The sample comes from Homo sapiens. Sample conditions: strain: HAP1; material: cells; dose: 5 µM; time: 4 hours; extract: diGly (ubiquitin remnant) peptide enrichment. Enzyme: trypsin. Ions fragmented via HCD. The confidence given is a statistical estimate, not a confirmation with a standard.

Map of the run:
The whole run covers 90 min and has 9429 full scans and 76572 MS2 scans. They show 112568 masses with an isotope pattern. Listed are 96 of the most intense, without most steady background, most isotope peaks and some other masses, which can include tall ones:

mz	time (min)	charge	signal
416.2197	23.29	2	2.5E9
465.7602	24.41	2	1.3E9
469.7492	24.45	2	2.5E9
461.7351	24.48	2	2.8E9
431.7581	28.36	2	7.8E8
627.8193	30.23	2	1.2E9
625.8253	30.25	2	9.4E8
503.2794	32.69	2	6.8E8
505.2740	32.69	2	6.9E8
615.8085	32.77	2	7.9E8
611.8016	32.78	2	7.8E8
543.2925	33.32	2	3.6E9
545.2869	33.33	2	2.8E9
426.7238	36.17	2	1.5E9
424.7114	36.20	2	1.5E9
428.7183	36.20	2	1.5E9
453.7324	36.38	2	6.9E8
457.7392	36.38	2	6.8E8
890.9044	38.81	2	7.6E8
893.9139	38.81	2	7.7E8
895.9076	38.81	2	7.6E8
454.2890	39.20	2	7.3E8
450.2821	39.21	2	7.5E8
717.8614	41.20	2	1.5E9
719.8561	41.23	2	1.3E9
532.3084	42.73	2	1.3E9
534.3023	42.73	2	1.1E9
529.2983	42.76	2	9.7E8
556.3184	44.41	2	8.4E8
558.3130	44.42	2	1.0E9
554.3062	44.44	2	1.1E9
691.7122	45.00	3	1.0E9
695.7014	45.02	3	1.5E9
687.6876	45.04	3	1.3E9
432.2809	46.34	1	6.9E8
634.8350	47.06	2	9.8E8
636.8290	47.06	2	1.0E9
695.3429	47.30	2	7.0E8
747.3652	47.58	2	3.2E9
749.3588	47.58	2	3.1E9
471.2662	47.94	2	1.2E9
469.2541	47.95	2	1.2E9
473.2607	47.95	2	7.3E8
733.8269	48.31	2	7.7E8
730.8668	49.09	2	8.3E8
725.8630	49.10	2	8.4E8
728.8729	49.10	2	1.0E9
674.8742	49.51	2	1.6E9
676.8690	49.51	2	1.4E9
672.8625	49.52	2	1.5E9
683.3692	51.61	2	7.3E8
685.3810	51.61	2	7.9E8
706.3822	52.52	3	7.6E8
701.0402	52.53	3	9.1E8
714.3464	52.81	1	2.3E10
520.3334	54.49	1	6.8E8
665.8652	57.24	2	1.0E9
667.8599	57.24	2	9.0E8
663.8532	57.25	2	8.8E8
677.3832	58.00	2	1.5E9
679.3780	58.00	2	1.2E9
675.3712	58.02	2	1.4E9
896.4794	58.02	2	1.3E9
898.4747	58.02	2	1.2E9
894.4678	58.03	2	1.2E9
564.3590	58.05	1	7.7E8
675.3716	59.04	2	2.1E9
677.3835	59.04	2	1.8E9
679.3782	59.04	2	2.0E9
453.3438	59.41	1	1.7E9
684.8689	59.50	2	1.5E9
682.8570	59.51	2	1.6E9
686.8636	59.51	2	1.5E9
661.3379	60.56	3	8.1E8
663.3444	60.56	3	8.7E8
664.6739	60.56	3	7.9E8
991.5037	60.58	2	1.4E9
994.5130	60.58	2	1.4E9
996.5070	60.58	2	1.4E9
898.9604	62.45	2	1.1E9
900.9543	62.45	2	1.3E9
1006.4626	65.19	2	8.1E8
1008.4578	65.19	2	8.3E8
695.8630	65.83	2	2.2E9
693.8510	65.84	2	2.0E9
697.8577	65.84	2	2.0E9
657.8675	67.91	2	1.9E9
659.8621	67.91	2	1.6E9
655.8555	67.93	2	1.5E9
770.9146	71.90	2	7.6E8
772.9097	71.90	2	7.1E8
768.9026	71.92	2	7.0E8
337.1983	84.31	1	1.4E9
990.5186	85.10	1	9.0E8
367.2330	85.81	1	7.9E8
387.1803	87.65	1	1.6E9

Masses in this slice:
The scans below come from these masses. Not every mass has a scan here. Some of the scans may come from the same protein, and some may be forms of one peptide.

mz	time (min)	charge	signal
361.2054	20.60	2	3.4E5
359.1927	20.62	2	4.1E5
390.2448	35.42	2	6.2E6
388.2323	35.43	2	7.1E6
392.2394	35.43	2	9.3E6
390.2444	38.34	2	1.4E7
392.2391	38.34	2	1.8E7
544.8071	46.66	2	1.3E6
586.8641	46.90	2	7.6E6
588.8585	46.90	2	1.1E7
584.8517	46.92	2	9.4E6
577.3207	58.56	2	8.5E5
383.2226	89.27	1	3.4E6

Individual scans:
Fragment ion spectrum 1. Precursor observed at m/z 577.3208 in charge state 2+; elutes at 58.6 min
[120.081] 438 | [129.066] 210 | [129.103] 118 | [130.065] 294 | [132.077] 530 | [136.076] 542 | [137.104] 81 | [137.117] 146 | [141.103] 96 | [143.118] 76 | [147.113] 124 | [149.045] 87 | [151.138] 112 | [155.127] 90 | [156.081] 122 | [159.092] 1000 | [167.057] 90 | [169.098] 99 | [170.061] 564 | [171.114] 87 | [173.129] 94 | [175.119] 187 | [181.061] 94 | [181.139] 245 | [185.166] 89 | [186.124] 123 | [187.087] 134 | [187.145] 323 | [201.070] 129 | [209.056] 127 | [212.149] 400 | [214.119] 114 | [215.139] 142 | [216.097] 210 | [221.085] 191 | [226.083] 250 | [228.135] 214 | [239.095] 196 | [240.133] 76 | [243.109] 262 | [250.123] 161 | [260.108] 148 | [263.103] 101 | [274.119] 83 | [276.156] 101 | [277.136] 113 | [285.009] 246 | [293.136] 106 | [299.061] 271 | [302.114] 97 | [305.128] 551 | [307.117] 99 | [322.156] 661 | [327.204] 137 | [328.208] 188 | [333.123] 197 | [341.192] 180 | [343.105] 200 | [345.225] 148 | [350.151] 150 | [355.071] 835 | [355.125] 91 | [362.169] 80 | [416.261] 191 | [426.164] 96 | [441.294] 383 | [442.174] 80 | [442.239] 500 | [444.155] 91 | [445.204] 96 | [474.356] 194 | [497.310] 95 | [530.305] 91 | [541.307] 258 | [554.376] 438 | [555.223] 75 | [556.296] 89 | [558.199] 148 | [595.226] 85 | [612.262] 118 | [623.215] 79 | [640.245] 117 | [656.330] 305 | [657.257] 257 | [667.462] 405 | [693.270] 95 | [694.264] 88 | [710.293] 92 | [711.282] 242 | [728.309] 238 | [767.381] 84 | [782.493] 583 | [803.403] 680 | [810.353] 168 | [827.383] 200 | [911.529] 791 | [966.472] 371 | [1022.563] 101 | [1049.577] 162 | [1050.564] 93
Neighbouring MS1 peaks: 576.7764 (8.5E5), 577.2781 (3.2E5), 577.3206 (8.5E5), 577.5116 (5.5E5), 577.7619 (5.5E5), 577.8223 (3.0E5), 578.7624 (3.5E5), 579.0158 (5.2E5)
Peak identities: 181.14 y1, 328.21 y2, 441.29 y3, 554.38 y4, 667.46 y5, 782.49 y6, 911.53 y7, 243.11 b2, 1022.56 y8-NH3, 226.08 b2-NH3, 355.13 b3-NH3, 120.08 immonium F
Rank 1: NQEDIILFR(+6.02) - near certain

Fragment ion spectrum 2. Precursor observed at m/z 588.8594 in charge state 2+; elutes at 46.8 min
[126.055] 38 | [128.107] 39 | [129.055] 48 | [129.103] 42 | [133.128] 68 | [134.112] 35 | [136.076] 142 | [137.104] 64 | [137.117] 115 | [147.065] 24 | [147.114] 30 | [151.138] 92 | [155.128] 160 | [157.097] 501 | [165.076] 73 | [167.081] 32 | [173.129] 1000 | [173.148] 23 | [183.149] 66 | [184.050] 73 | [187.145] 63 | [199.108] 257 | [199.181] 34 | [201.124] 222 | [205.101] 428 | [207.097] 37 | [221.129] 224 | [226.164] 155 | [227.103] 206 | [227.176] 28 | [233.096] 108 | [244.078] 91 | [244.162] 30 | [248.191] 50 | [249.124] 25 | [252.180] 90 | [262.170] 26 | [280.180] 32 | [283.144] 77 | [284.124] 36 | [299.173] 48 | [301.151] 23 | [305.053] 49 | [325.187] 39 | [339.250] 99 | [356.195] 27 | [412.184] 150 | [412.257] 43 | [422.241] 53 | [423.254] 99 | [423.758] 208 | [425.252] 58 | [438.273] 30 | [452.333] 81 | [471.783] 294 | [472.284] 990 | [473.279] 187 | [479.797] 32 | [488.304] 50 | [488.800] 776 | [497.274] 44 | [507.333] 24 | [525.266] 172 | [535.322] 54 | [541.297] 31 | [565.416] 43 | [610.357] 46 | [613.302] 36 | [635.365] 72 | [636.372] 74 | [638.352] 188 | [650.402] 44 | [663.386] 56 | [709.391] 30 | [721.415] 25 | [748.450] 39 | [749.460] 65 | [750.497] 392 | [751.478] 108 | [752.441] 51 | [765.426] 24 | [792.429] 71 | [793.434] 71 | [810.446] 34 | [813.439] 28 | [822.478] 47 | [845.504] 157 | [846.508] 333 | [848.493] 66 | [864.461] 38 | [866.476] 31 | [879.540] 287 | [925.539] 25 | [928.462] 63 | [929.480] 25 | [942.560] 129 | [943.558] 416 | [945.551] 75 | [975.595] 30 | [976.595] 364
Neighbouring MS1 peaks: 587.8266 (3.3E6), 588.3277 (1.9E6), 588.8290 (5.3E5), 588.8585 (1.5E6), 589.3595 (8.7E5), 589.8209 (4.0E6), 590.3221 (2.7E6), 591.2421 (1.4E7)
Peak identities: 155.13 y1, 226.16 y2, 339.25 y3, 452.33 y4, 565.42 y5, 750.50 y7, 879.54 y8, 976.60 y9, 488.80 y9 2+, 201.12 b2, 137.12 y1-H2O, 479.80 y9-H2O 2+, 173.13 a2, 284.12 internal PEG, 299.17 internal GQI, 412.18 internal PEGQ, 412.26 internal GQII, 525.27 internal PEGQI, 638.35 internal PEGQII
Rank 1: TVPEGQIILAK(+8.01) - near certain

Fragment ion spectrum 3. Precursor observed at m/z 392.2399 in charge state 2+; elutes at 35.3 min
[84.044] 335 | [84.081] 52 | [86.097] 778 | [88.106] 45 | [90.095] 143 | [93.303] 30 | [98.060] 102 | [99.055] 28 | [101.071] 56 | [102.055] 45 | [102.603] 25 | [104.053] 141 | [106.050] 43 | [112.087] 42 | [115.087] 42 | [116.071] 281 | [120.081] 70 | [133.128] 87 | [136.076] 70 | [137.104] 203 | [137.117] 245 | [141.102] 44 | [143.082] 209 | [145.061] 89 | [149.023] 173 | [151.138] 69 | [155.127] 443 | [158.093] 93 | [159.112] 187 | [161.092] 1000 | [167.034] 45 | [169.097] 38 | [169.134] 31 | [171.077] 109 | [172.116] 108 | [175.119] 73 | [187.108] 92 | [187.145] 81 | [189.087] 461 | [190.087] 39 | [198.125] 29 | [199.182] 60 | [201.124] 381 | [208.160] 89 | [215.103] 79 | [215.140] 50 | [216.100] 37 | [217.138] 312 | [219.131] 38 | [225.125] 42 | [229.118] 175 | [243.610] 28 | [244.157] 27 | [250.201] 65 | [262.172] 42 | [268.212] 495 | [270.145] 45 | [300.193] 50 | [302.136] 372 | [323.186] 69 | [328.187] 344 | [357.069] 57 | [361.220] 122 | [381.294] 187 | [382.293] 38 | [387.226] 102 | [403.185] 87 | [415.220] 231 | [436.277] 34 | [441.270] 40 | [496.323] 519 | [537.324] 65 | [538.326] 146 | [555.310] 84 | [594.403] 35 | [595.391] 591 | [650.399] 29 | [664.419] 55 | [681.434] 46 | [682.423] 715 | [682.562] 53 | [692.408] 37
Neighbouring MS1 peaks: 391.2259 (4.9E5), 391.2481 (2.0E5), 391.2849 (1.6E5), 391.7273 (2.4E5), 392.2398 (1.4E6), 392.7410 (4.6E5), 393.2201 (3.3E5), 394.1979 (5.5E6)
Peak identities: 155.13 y1, 268.21 y2, 381.29 y3, 496.32 y4, 595.39 y5, 682.42 y6, 189.09 b2, 403.19 b4, 137.12 y1-H2O, 250.20 y2-H2O, 664.42 y6-H2O, 171.08 b2-H2O, 270.15 b3-H2O, 161.09 a2, 159.11 internal SV-CO, 169.10 internal SV-H2O, 187.11 internal SV, 201.12 internal DI-CO, 215.10 internal VD, 229.12 internal DI, 302.14 internal SVD, 328.19 internal VDI, 415.22 internal SVDI, 441.27 internal VDIL, 86.10 immonium L/I
Rank 1: TSVDILK(+8.01) - likely; TSVDIIK(+8.01) - long shot

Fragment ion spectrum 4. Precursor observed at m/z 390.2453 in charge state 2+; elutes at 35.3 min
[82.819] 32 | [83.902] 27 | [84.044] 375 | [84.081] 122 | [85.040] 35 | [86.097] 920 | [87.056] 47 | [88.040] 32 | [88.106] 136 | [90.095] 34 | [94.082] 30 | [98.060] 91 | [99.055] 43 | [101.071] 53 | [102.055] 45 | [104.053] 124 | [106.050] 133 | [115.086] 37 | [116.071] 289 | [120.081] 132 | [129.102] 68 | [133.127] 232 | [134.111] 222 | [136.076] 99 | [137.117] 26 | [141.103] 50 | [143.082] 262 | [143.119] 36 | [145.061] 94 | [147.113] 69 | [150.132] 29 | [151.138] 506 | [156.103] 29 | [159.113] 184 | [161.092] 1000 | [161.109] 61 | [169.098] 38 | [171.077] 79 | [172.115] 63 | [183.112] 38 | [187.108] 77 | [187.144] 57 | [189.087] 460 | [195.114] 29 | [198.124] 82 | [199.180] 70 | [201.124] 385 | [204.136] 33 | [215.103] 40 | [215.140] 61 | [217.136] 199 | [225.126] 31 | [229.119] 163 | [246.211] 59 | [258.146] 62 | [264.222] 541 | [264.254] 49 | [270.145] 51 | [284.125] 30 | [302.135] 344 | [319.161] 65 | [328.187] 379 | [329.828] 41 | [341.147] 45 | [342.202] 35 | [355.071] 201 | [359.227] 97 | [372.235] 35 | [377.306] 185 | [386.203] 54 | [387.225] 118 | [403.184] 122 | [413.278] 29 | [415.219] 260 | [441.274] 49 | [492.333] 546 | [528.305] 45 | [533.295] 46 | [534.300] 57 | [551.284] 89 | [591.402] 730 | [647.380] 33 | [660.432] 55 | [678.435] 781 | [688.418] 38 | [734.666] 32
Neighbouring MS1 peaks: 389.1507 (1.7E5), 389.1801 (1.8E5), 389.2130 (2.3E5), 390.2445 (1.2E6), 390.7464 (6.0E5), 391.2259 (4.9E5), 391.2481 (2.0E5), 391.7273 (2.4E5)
Peak identities: 151.14 y1, 264.22 y2, 377.31 y3, 492.33 y4, 591.40 y5, 678.44 y6, 189.09 b2, 403.18 b4, 133.13 y1-H2O, 134.11 y1-NH3, 246.21 y2-H2O, 171.08 b2-H2O, 270.15 b3-H2O, 161.09 a2, 159.11 internal SV-CO, 169.10 internal SV-H2O, 187.11 internal SV, 201.12 internal DI-CO, 215.10 internal VD, 229.12 internal DI, 284.13 internal SVD-H2O, 302.14 internal SVD, 328.19 internal VDI, 342.20 internal DIL, 415.22 internal SVDI, 441.27 internal VDIL, 86.10 immonium L/I, 88.04 immonium D
Rank 1: TSVDILK(+4.03) - likely; TSVDIIK(+4.03) - long shot

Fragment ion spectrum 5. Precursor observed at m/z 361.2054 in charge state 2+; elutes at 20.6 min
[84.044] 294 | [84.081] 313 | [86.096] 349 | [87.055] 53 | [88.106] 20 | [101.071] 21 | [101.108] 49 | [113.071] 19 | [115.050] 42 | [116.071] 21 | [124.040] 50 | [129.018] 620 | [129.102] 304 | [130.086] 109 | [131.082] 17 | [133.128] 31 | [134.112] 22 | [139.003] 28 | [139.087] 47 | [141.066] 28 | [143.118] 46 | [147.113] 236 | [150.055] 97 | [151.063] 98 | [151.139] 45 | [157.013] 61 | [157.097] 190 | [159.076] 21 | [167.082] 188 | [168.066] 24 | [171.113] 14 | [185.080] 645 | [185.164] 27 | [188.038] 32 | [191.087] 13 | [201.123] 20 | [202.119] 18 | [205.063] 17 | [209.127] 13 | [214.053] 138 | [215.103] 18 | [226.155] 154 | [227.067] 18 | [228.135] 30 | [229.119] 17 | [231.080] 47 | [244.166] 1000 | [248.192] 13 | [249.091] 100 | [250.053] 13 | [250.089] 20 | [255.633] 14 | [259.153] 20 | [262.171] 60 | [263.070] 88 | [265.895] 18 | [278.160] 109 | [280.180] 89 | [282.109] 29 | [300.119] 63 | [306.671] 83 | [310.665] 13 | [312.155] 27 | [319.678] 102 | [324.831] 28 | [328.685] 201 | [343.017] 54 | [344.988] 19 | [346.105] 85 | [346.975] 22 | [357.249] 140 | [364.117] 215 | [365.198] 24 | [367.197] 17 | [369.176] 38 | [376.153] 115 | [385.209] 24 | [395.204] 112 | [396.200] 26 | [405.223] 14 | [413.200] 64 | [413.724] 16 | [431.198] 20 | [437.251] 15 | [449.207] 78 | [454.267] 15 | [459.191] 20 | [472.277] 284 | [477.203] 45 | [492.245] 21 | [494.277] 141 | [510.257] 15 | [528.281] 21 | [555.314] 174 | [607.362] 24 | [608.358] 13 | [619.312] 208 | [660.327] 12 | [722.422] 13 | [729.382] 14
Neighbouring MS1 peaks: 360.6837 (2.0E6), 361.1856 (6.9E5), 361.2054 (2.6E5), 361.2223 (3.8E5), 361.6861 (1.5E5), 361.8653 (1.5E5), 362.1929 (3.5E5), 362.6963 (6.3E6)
Peak identities: 151.14 y1, 280.18 y2, 395.20 y3, 494.28 y4, 607.36 y5, 115.05 b2, 228.14 b3, 133.13 y1-H2O, 134.11 y1-NH3, 262.17 y2-H2O, 87.06 a2, 84.04 immonium E-H2O, 86.10 immonium L/I
Rank 1: GGLVDEK(+4.03) - likely

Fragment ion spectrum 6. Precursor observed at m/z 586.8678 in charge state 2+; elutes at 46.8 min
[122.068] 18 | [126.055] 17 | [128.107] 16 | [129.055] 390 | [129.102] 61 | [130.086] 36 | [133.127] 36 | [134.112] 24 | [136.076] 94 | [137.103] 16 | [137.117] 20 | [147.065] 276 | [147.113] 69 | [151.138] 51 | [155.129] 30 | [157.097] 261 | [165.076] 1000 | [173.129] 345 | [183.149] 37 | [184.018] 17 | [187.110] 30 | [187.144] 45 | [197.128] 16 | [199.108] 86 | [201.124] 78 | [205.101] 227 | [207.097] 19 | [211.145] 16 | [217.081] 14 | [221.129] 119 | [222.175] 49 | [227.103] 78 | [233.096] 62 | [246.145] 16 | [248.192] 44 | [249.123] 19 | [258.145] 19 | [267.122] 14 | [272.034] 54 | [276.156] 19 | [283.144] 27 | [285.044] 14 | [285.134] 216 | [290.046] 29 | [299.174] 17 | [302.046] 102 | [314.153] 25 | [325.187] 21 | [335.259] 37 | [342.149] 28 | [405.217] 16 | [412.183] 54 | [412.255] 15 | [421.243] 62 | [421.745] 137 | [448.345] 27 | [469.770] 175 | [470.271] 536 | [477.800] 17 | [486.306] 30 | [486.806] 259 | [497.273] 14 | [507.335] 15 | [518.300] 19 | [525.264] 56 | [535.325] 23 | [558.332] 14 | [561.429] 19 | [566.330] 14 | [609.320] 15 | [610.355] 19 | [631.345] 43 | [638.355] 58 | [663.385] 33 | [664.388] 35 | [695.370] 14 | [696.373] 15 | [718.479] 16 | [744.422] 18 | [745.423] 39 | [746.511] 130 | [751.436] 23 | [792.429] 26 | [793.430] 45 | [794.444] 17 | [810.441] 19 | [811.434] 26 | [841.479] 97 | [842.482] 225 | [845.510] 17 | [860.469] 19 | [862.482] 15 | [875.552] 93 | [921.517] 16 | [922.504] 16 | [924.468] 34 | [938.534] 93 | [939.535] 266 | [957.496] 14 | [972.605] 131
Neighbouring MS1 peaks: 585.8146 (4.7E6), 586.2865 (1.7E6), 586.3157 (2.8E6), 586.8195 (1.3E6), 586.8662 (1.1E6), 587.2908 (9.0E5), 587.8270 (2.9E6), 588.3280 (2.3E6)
Relative to scan 2, this peptide measures about 3.98 Da lighter. Recurring here: scan 2's b2. Moved by the same mass: that scan's y2 to 222.18, y3 to 335.26, y4 to 448.35, y5 to 561.43, y7 to 746.51.
Peak identities: 151.14 y1, 222.18 y2, 335.26 y3, 448.35 y4, 561.43 y5, 746.51 y7, 875.55 y8, 972.61 y9, 486.81 y9 2+, 201.12 b2, 133.13 y1-H2O, 134.11 y1-NH3, 477.80 y9-H2O 2+, 173.13 a2
Rank 1: TVPEGQIILAK(+4.03) - near certain

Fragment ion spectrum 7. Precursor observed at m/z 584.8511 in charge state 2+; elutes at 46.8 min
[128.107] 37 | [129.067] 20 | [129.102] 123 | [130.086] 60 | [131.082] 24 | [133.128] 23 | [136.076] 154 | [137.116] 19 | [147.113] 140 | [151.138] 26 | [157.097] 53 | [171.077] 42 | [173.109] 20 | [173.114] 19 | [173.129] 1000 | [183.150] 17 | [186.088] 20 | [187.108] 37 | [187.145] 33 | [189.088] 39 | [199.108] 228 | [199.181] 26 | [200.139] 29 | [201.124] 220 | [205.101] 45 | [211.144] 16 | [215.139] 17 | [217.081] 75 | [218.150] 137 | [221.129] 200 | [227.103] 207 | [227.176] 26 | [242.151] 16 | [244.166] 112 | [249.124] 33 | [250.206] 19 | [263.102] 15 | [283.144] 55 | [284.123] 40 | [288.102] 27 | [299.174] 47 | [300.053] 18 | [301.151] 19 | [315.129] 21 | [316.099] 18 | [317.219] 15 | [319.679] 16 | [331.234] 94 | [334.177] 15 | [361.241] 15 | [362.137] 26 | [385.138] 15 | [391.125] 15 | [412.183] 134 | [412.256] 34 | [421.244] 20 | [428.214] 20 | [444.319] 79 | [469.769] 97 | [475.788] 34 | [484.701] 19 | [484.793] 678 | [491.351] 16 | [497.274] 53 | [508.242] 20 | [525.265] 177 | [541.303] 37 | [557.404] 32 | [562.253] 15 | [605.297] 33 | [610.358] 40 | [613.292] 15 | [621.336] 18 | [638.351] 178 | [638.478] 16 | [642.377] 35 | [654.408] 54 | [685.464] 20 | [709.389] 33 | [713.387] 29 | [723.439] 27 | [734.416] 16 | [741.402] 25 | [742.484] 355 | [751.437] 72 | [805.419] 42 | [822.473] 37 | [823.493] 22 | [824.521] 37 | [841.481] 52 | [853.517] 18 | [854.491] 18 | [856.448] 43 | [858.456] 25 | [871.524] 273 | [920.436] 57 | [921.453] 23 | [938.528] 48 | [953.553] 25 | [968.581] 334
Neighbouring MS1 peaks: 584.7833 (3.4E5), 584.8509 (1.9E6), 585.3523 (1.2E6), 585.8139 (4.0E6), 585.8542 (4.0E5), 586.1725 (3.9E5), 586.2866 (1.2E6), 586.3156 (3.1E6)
Against scan 6, this peptide measures about 4.03 Da lighter. Recurring here: scan 6's b2. Shifted by that mass: that scan's y3 to 331.23, y4 to 444.32, y5 to 557.40, y7 to 742.48, y8 to 871.52.
Peak identities: 147.11 y1, 218.15 y2, 331.23 y3, 444.32 y4, 557.40 y5, 685.46 y6, 742.48 y7, 871.52 y8, 968.58 y9, 484.79 y9 2+, 201.12 b2, 129.10 y1-H2O, 130.09 y1-NH3, 200.14 y2-H2O, 853.52 y8-H2O, 854.49 y8-NH3, 475.79 y9-H2O 2+, 173.13 a2, 186.09 internal GQ, 199.11 internal PE-CO, 199.18 internal II-CO, 227.10 internal PE, 227.18 internal II, 242.15 internal QI, 284.12 internal PEG, 299.17 internal GQI, 315.13 internal EGQ, 412.18 internal PEGQ, 412.26 internal GQII, 428.21 internal EGQI, 525.27 internal PEGQI, 638.35 internal PEGQII
Rank 1: TVPEGQIILAK - near certain

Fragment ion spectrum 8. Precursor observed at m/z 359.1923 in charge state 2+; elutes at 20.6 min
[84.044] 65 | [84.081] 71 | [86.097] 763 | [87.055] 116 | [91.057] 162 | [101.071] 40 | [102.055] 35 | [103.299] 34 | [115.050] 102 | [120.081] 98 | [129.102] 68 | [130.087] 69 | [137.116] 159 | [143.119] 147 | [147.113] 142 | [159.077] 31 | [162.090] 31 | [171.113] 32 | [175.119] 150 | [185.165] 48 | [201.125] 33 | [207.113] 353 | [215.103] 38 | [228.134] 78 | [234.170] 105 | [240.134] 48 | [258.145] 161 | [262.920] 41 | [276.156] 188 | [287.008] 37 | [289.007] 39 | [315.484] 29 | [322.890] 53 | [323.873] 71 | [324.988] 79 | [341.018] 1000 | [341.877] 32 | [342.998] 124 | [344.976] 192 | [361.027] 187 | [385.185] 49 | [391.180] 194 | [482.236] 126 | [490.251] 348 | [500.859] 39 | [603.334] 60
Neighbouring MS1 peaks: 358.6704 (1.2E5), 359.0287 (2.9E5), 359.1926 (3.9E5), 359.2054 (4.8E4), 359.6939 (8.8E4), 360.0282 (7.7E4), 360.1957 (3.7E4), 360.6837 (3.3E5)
Peak identities: 147.11 y1, 276.16 y2, 391.18 y3, 490.25 y4, 603.33 y5, 115.05 b2, 228.13 b3, 129.10 y1-H2O, 130.09 y1-NH3, 258.15 y2-H2O, 87.06 a2, 84.04 immonium E-H2O, 84.08 immonium K-NH3, 86.10 immonium L/I, 102.06 immonium E
Rank 1: GGLVDEK - near certain

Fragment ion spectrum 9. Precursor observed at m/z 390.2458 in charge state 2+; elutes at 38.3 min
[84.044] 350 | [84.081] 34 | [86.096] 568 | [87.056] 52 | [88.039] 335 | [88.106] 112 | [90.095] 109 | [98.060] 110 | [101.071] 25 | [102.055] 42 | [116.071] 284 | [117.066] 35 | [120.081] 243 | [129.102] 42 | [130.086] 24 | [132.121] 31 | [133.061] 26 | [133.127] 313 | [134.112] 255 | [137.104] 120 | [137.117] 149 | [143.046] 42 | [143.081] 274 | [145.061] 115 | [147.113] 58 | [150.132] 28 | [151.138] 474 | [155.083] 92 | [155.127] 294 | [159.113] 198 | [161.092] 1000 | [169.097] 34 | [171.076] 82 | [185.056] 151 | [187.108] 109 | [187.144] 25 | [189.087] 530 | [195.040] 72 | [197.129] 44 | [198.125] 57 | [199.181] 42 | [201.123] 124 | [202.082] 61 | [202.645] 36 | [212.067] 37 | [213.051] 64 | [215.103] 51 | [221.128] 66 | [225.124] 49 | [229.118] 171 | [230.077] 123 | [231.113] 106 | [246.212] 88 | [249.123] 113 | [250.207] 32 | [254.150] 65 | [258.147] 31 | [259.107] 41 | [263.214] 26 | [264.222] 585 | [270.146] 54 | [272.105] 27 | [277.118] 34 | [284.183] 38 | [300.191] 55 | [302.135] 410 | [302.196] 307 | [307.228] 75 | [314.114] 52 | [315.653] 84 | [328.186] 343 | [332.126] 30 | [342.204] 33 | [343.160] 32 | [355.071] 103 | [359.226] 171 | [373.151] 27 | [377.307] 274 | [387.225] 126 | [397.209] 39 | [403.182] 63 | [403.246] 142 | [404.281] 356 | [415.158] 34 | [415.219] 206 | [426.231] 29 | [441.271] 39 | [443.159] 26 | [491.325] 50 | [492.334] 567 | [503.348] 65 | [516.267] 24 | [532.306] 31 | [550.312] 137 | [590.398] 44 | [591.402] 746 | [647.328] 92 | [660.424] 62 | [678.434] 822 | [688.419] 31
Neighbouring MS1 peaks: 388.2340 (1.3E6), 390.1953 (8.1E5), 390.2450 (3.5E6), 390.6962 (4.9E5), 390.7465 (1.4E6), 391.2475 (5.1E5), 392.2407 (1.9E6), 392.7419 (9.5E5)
Peak identities: 151.14 y1, 264.22 y2, 377.31 y3, 492.33 y4, 591.40 y5, 678.43 y6, 189.09 b2, 403.18 b4, 516.27 b5, 133.13 y1-H2O, 134.11 y1-NH3, 246.21 y2-H2O, 660.42 y6-H2O, 171.08 b2-H2O, 270.15 b3-H2O, 161.09 a2, 159.11 internal SV-CO, 169.10 internal SV-H2O, 187.11 internal SV, 201.12 internal DI-CO, 215.10 internal VD, 229.12 internal DI, 302.14 internal SVD, 328.19 internal VDI, 342.20 internal DIL, 415.22 internal SVDI, 441.27 internal VDIL, 86.10 immonium L/I, 88.04 immonium D
Rank 1: TSVDILK(+4.03) - likely; TSVDIIK(+4.03) - long shot

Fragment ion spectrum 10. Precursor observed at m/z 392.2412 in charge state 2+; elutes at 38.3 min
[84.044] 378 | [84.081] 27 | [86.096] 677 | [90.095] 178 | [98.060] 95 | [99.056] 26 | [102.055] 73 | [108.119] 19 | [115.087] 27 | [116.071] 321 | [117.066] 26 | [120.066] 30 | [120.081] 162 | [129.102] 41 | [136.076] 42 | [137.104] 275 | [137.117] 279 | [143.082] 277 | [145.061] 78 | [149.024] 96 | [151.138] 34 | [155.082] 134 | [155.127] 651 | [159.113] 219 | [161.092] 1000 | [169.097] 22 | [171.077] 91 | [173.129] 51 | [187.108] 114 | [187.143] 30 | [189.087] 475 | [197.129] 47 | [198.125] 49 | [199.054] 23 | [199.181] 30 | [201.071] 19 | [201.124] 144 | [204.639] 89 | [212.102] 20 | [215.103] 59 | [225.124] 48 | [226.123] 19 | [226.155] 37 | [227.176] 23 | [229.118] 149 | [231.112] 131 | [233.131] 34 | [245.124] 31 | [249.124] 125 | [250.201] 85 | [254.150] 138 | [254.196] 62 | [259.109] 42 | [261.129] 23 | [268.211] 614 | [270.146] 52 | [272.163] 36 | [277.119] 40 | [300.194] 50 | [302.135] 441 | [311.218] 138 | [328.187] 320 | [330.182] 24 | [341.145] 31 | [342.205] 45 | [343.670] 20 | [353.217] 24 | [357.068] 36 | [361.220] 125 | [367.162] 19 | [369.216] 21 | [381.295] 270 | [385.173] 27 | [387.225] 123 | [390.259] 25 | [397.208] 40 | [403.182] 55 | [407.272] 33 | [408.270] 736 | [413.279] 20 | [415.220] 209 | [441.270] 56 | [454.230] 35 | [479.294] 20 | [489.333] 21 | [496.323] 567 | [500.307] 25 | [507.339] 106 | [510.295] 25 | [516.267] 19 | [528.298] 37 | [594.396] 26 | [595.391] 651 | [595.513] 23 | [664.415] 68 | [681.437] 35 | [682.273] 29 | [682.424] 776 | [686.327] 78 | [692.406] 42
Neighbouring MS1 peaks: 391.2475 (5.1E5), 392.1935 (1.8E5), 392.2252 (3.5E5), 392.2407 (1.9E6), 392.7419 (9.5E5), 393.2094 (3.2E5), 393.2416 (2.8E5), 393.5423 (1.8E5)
Peak identities: 155.13 y1, 268.21 y2, 381.30 y3, 496.32 y4, 595.39 y5, 682.42 y6, 189.09 b2, 403.18 b4, 516.27 b5, 137.12 y1-H2O, 250.20 y2-H2O, 479.29 y4-NH3, 664.42 y6-H2O, 171.08 b2-H2O, 270.15 b3-H2O, 385.17 b4-H2O, 161.09 a2, 159.11 internal SV-CO, 169.10 internal SV-H2O, 187.11 internal SV, 199.18 internal IL-CO, 201.12 internal DI-CO, 215.10 internal VD, 227.18 internal IL, 229.12 internal DI, 302.14 internal SVD, 328.19 internal VDI, 342.21 internal DIL, 415.22 internal SVDI, 441.27 internal VDIL, 86.10 immonium L/I
Rank 1: TSVDILK(+8.01) - likely; TSVDIIK(+8.01) - long shot

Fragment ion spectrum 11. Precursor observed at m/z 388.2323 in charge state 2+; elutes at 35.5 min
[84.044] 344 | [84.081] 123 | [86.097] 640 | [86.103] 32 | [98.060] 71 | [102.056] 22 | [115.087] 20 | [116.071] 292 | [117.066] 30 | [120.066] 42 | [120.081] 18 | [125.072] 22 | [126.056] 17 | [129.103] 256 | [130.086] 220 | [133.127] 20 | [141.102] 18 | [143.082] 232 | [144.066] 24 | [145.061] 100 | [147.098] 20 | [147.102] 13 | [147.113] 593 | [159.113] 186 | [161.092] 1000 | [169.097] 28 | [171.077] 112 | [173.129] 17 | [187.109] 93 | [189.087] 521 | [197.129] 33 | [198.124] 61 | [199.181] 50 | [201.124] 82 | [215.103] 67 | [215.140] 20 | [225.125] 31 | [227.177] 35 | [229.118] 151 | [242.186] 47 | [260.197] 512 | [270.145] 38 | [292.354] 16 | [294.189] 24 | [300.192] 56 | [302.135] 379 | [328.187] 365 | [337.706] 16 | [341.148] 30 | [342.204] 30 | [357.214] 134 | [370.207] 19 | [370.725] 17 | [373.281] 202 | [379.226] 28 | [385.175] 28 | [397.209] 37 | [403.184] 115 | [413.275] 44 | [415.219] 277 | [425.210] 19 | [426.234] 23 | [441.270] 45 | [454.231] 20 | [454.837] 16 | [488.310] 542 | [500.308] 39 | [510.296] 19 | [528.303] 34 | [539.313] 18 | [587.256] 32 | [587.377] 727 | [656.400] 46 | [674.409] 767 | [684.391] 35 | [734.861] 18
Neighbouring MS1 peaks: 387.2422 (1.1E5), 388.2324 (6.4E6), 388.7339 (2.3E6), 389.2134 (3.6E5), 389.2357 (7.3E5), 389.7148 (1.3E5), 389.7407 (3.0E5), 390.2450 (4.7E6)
Peak identities: 147.11 y1, 260.20 y2, 373.28 y3, 488.31 y4, 587.38 y5, 294.19 y5 2+, 674.41 y6, 337.71 y6 2+, 189.09 b2, 403.18 b4, 129.10 y1-H2O, 130.09 y1-NH3, 242.19 y2-H2O, 656.40 y6-H2O, 171.08 b2-H2O, 270.15 b3-H2O, 385.18 b4-H2O, 161.09 a2, 379.23 precursor-H2O 2+, 159.11 internal SV-CO, 169.10 internal SV-H2O, 187.11 internal SV, 199.18 internal IL-CO, 201.12 internal DI-CO, 215.10 internal VD, 227.18 internal IL, 229.12 internal DI, 302.14 internal SVD, 328.19 internal VDI, 342.20 internal DIL, 415.22 internal SVDI, 441.27 internal VDIL, 84.08 immonium K-NH3, 86.10 immonium L/I
Rank 1: TSVDILK - likely; TSVDIIK - long shot

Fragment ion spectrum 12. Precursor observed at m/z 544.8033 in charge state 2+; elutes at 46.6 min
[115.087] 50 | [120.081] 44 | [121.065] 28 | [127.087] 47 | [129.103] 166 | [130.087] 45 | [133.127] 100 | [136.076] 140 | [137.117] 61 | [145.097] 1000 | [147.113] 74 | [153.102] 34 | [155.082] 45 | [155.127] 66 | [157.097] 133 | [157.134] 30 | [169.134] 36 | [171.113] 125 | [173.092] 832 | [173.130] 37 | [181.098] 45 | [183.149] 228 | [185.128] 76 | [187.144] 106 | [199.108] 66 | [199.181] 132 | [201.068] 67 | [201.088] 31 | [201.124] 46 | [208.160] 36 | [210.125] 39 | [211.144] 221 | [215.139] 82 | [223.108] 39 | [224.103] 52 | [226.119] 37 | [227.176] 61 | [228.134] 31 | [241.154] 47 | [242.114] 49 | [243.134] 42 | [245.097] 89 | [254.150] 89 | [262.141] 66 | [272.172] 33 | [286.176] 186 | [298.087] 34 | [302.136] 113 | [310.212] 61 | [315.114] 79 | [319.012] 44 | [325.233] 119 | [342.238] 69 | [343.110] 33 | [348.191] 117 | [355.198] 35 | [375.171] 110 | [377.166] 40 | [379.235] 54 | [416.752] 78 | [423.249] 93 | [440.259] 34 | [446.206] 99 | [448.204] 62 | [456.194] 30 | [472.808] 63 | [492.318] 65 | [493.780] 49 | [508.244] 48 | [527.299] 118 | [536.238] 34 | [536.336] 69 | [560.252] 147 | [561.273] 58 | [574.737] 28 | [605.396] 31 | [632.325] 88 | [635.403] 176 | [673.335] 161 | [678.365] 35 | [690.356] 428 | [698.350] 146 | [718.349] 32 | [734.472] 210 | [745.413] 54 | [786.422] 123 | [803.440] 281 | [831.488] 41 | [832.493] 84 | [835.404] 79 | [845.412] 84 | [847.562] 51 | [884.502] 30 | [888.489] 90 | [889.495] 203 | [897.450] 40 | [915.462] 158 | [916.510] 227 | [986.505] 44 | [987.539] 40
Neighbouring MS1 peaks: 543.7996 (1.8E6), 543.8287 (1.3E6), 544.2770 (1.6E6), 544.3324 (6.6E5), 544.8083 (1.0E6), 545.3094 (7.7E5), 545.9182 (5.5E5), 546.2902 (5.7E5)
Peak identities: 155.13 y1, 325.23 y3, 440.26 y4, 690.36 y6, 803.44 y7, 173.09 b2, 286.18 b3, 137.12 y1-H2O, 673.34 y6-NH3, 155.08 b2-H2O, 145.10 a2, 136.08 immonium Y
Rank 1: TALIYSDGLK(+8.01) - very likely

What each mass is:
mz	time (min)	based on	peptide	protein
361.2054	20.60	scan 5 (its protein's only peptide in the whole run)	GGLVDEK(+4.03) (uncertain)	CTBP1 (or a close relative), if the peptide is right (rests on one peptide)
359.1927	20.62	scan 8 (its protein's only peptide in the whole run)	GGLVDEK	CTBP1 (or a close relative) (rests on one peptide)
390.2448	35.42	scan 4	TSVDILK(+4.03) (I or L uncertain)	KNTC1 (or a close relative)
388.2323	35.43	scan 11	TSVDILK (I or L uncertain)	KNTC1 (or a close relative)
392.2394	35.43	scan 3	TSVDILK(+8.01) (I or L uncertain)	KNTC1 (or a close relative)
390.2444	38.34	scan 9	TSVDILK(+4.03) (I or L uncertain)	KNTC1 (or a close relative)
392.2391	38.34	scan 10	TSVDILK(+8.01) (I or L uncertain)	KNTC1 (or a close relative)
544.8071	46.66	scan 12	TALIYSDGLK(+8.01)	KNTC1
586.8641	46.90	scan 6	TVPEGQIILAK(+4.03)	KNTC1
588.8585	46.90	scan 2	TVPEGQIILAK(+8.01)	KNTC1
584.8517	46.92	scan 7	TVPEGQIILAK	KNTC1
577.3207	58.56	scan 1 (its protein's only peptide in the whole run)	NQEDIILFR(+6.02)	UPF3B (rests on one peptide)
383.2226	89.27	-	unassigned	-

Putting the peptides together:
- Scans 2, 3, 4, 6, 7, 9, 10, 11 and 12: 3 peptides of Kinetochore-associated protein 1 (KNTC1, P50748). These scans cover residues 504-513, 615-625 and 958-964 of its 2209 residues. 1 of the peptides could also come from a close relative.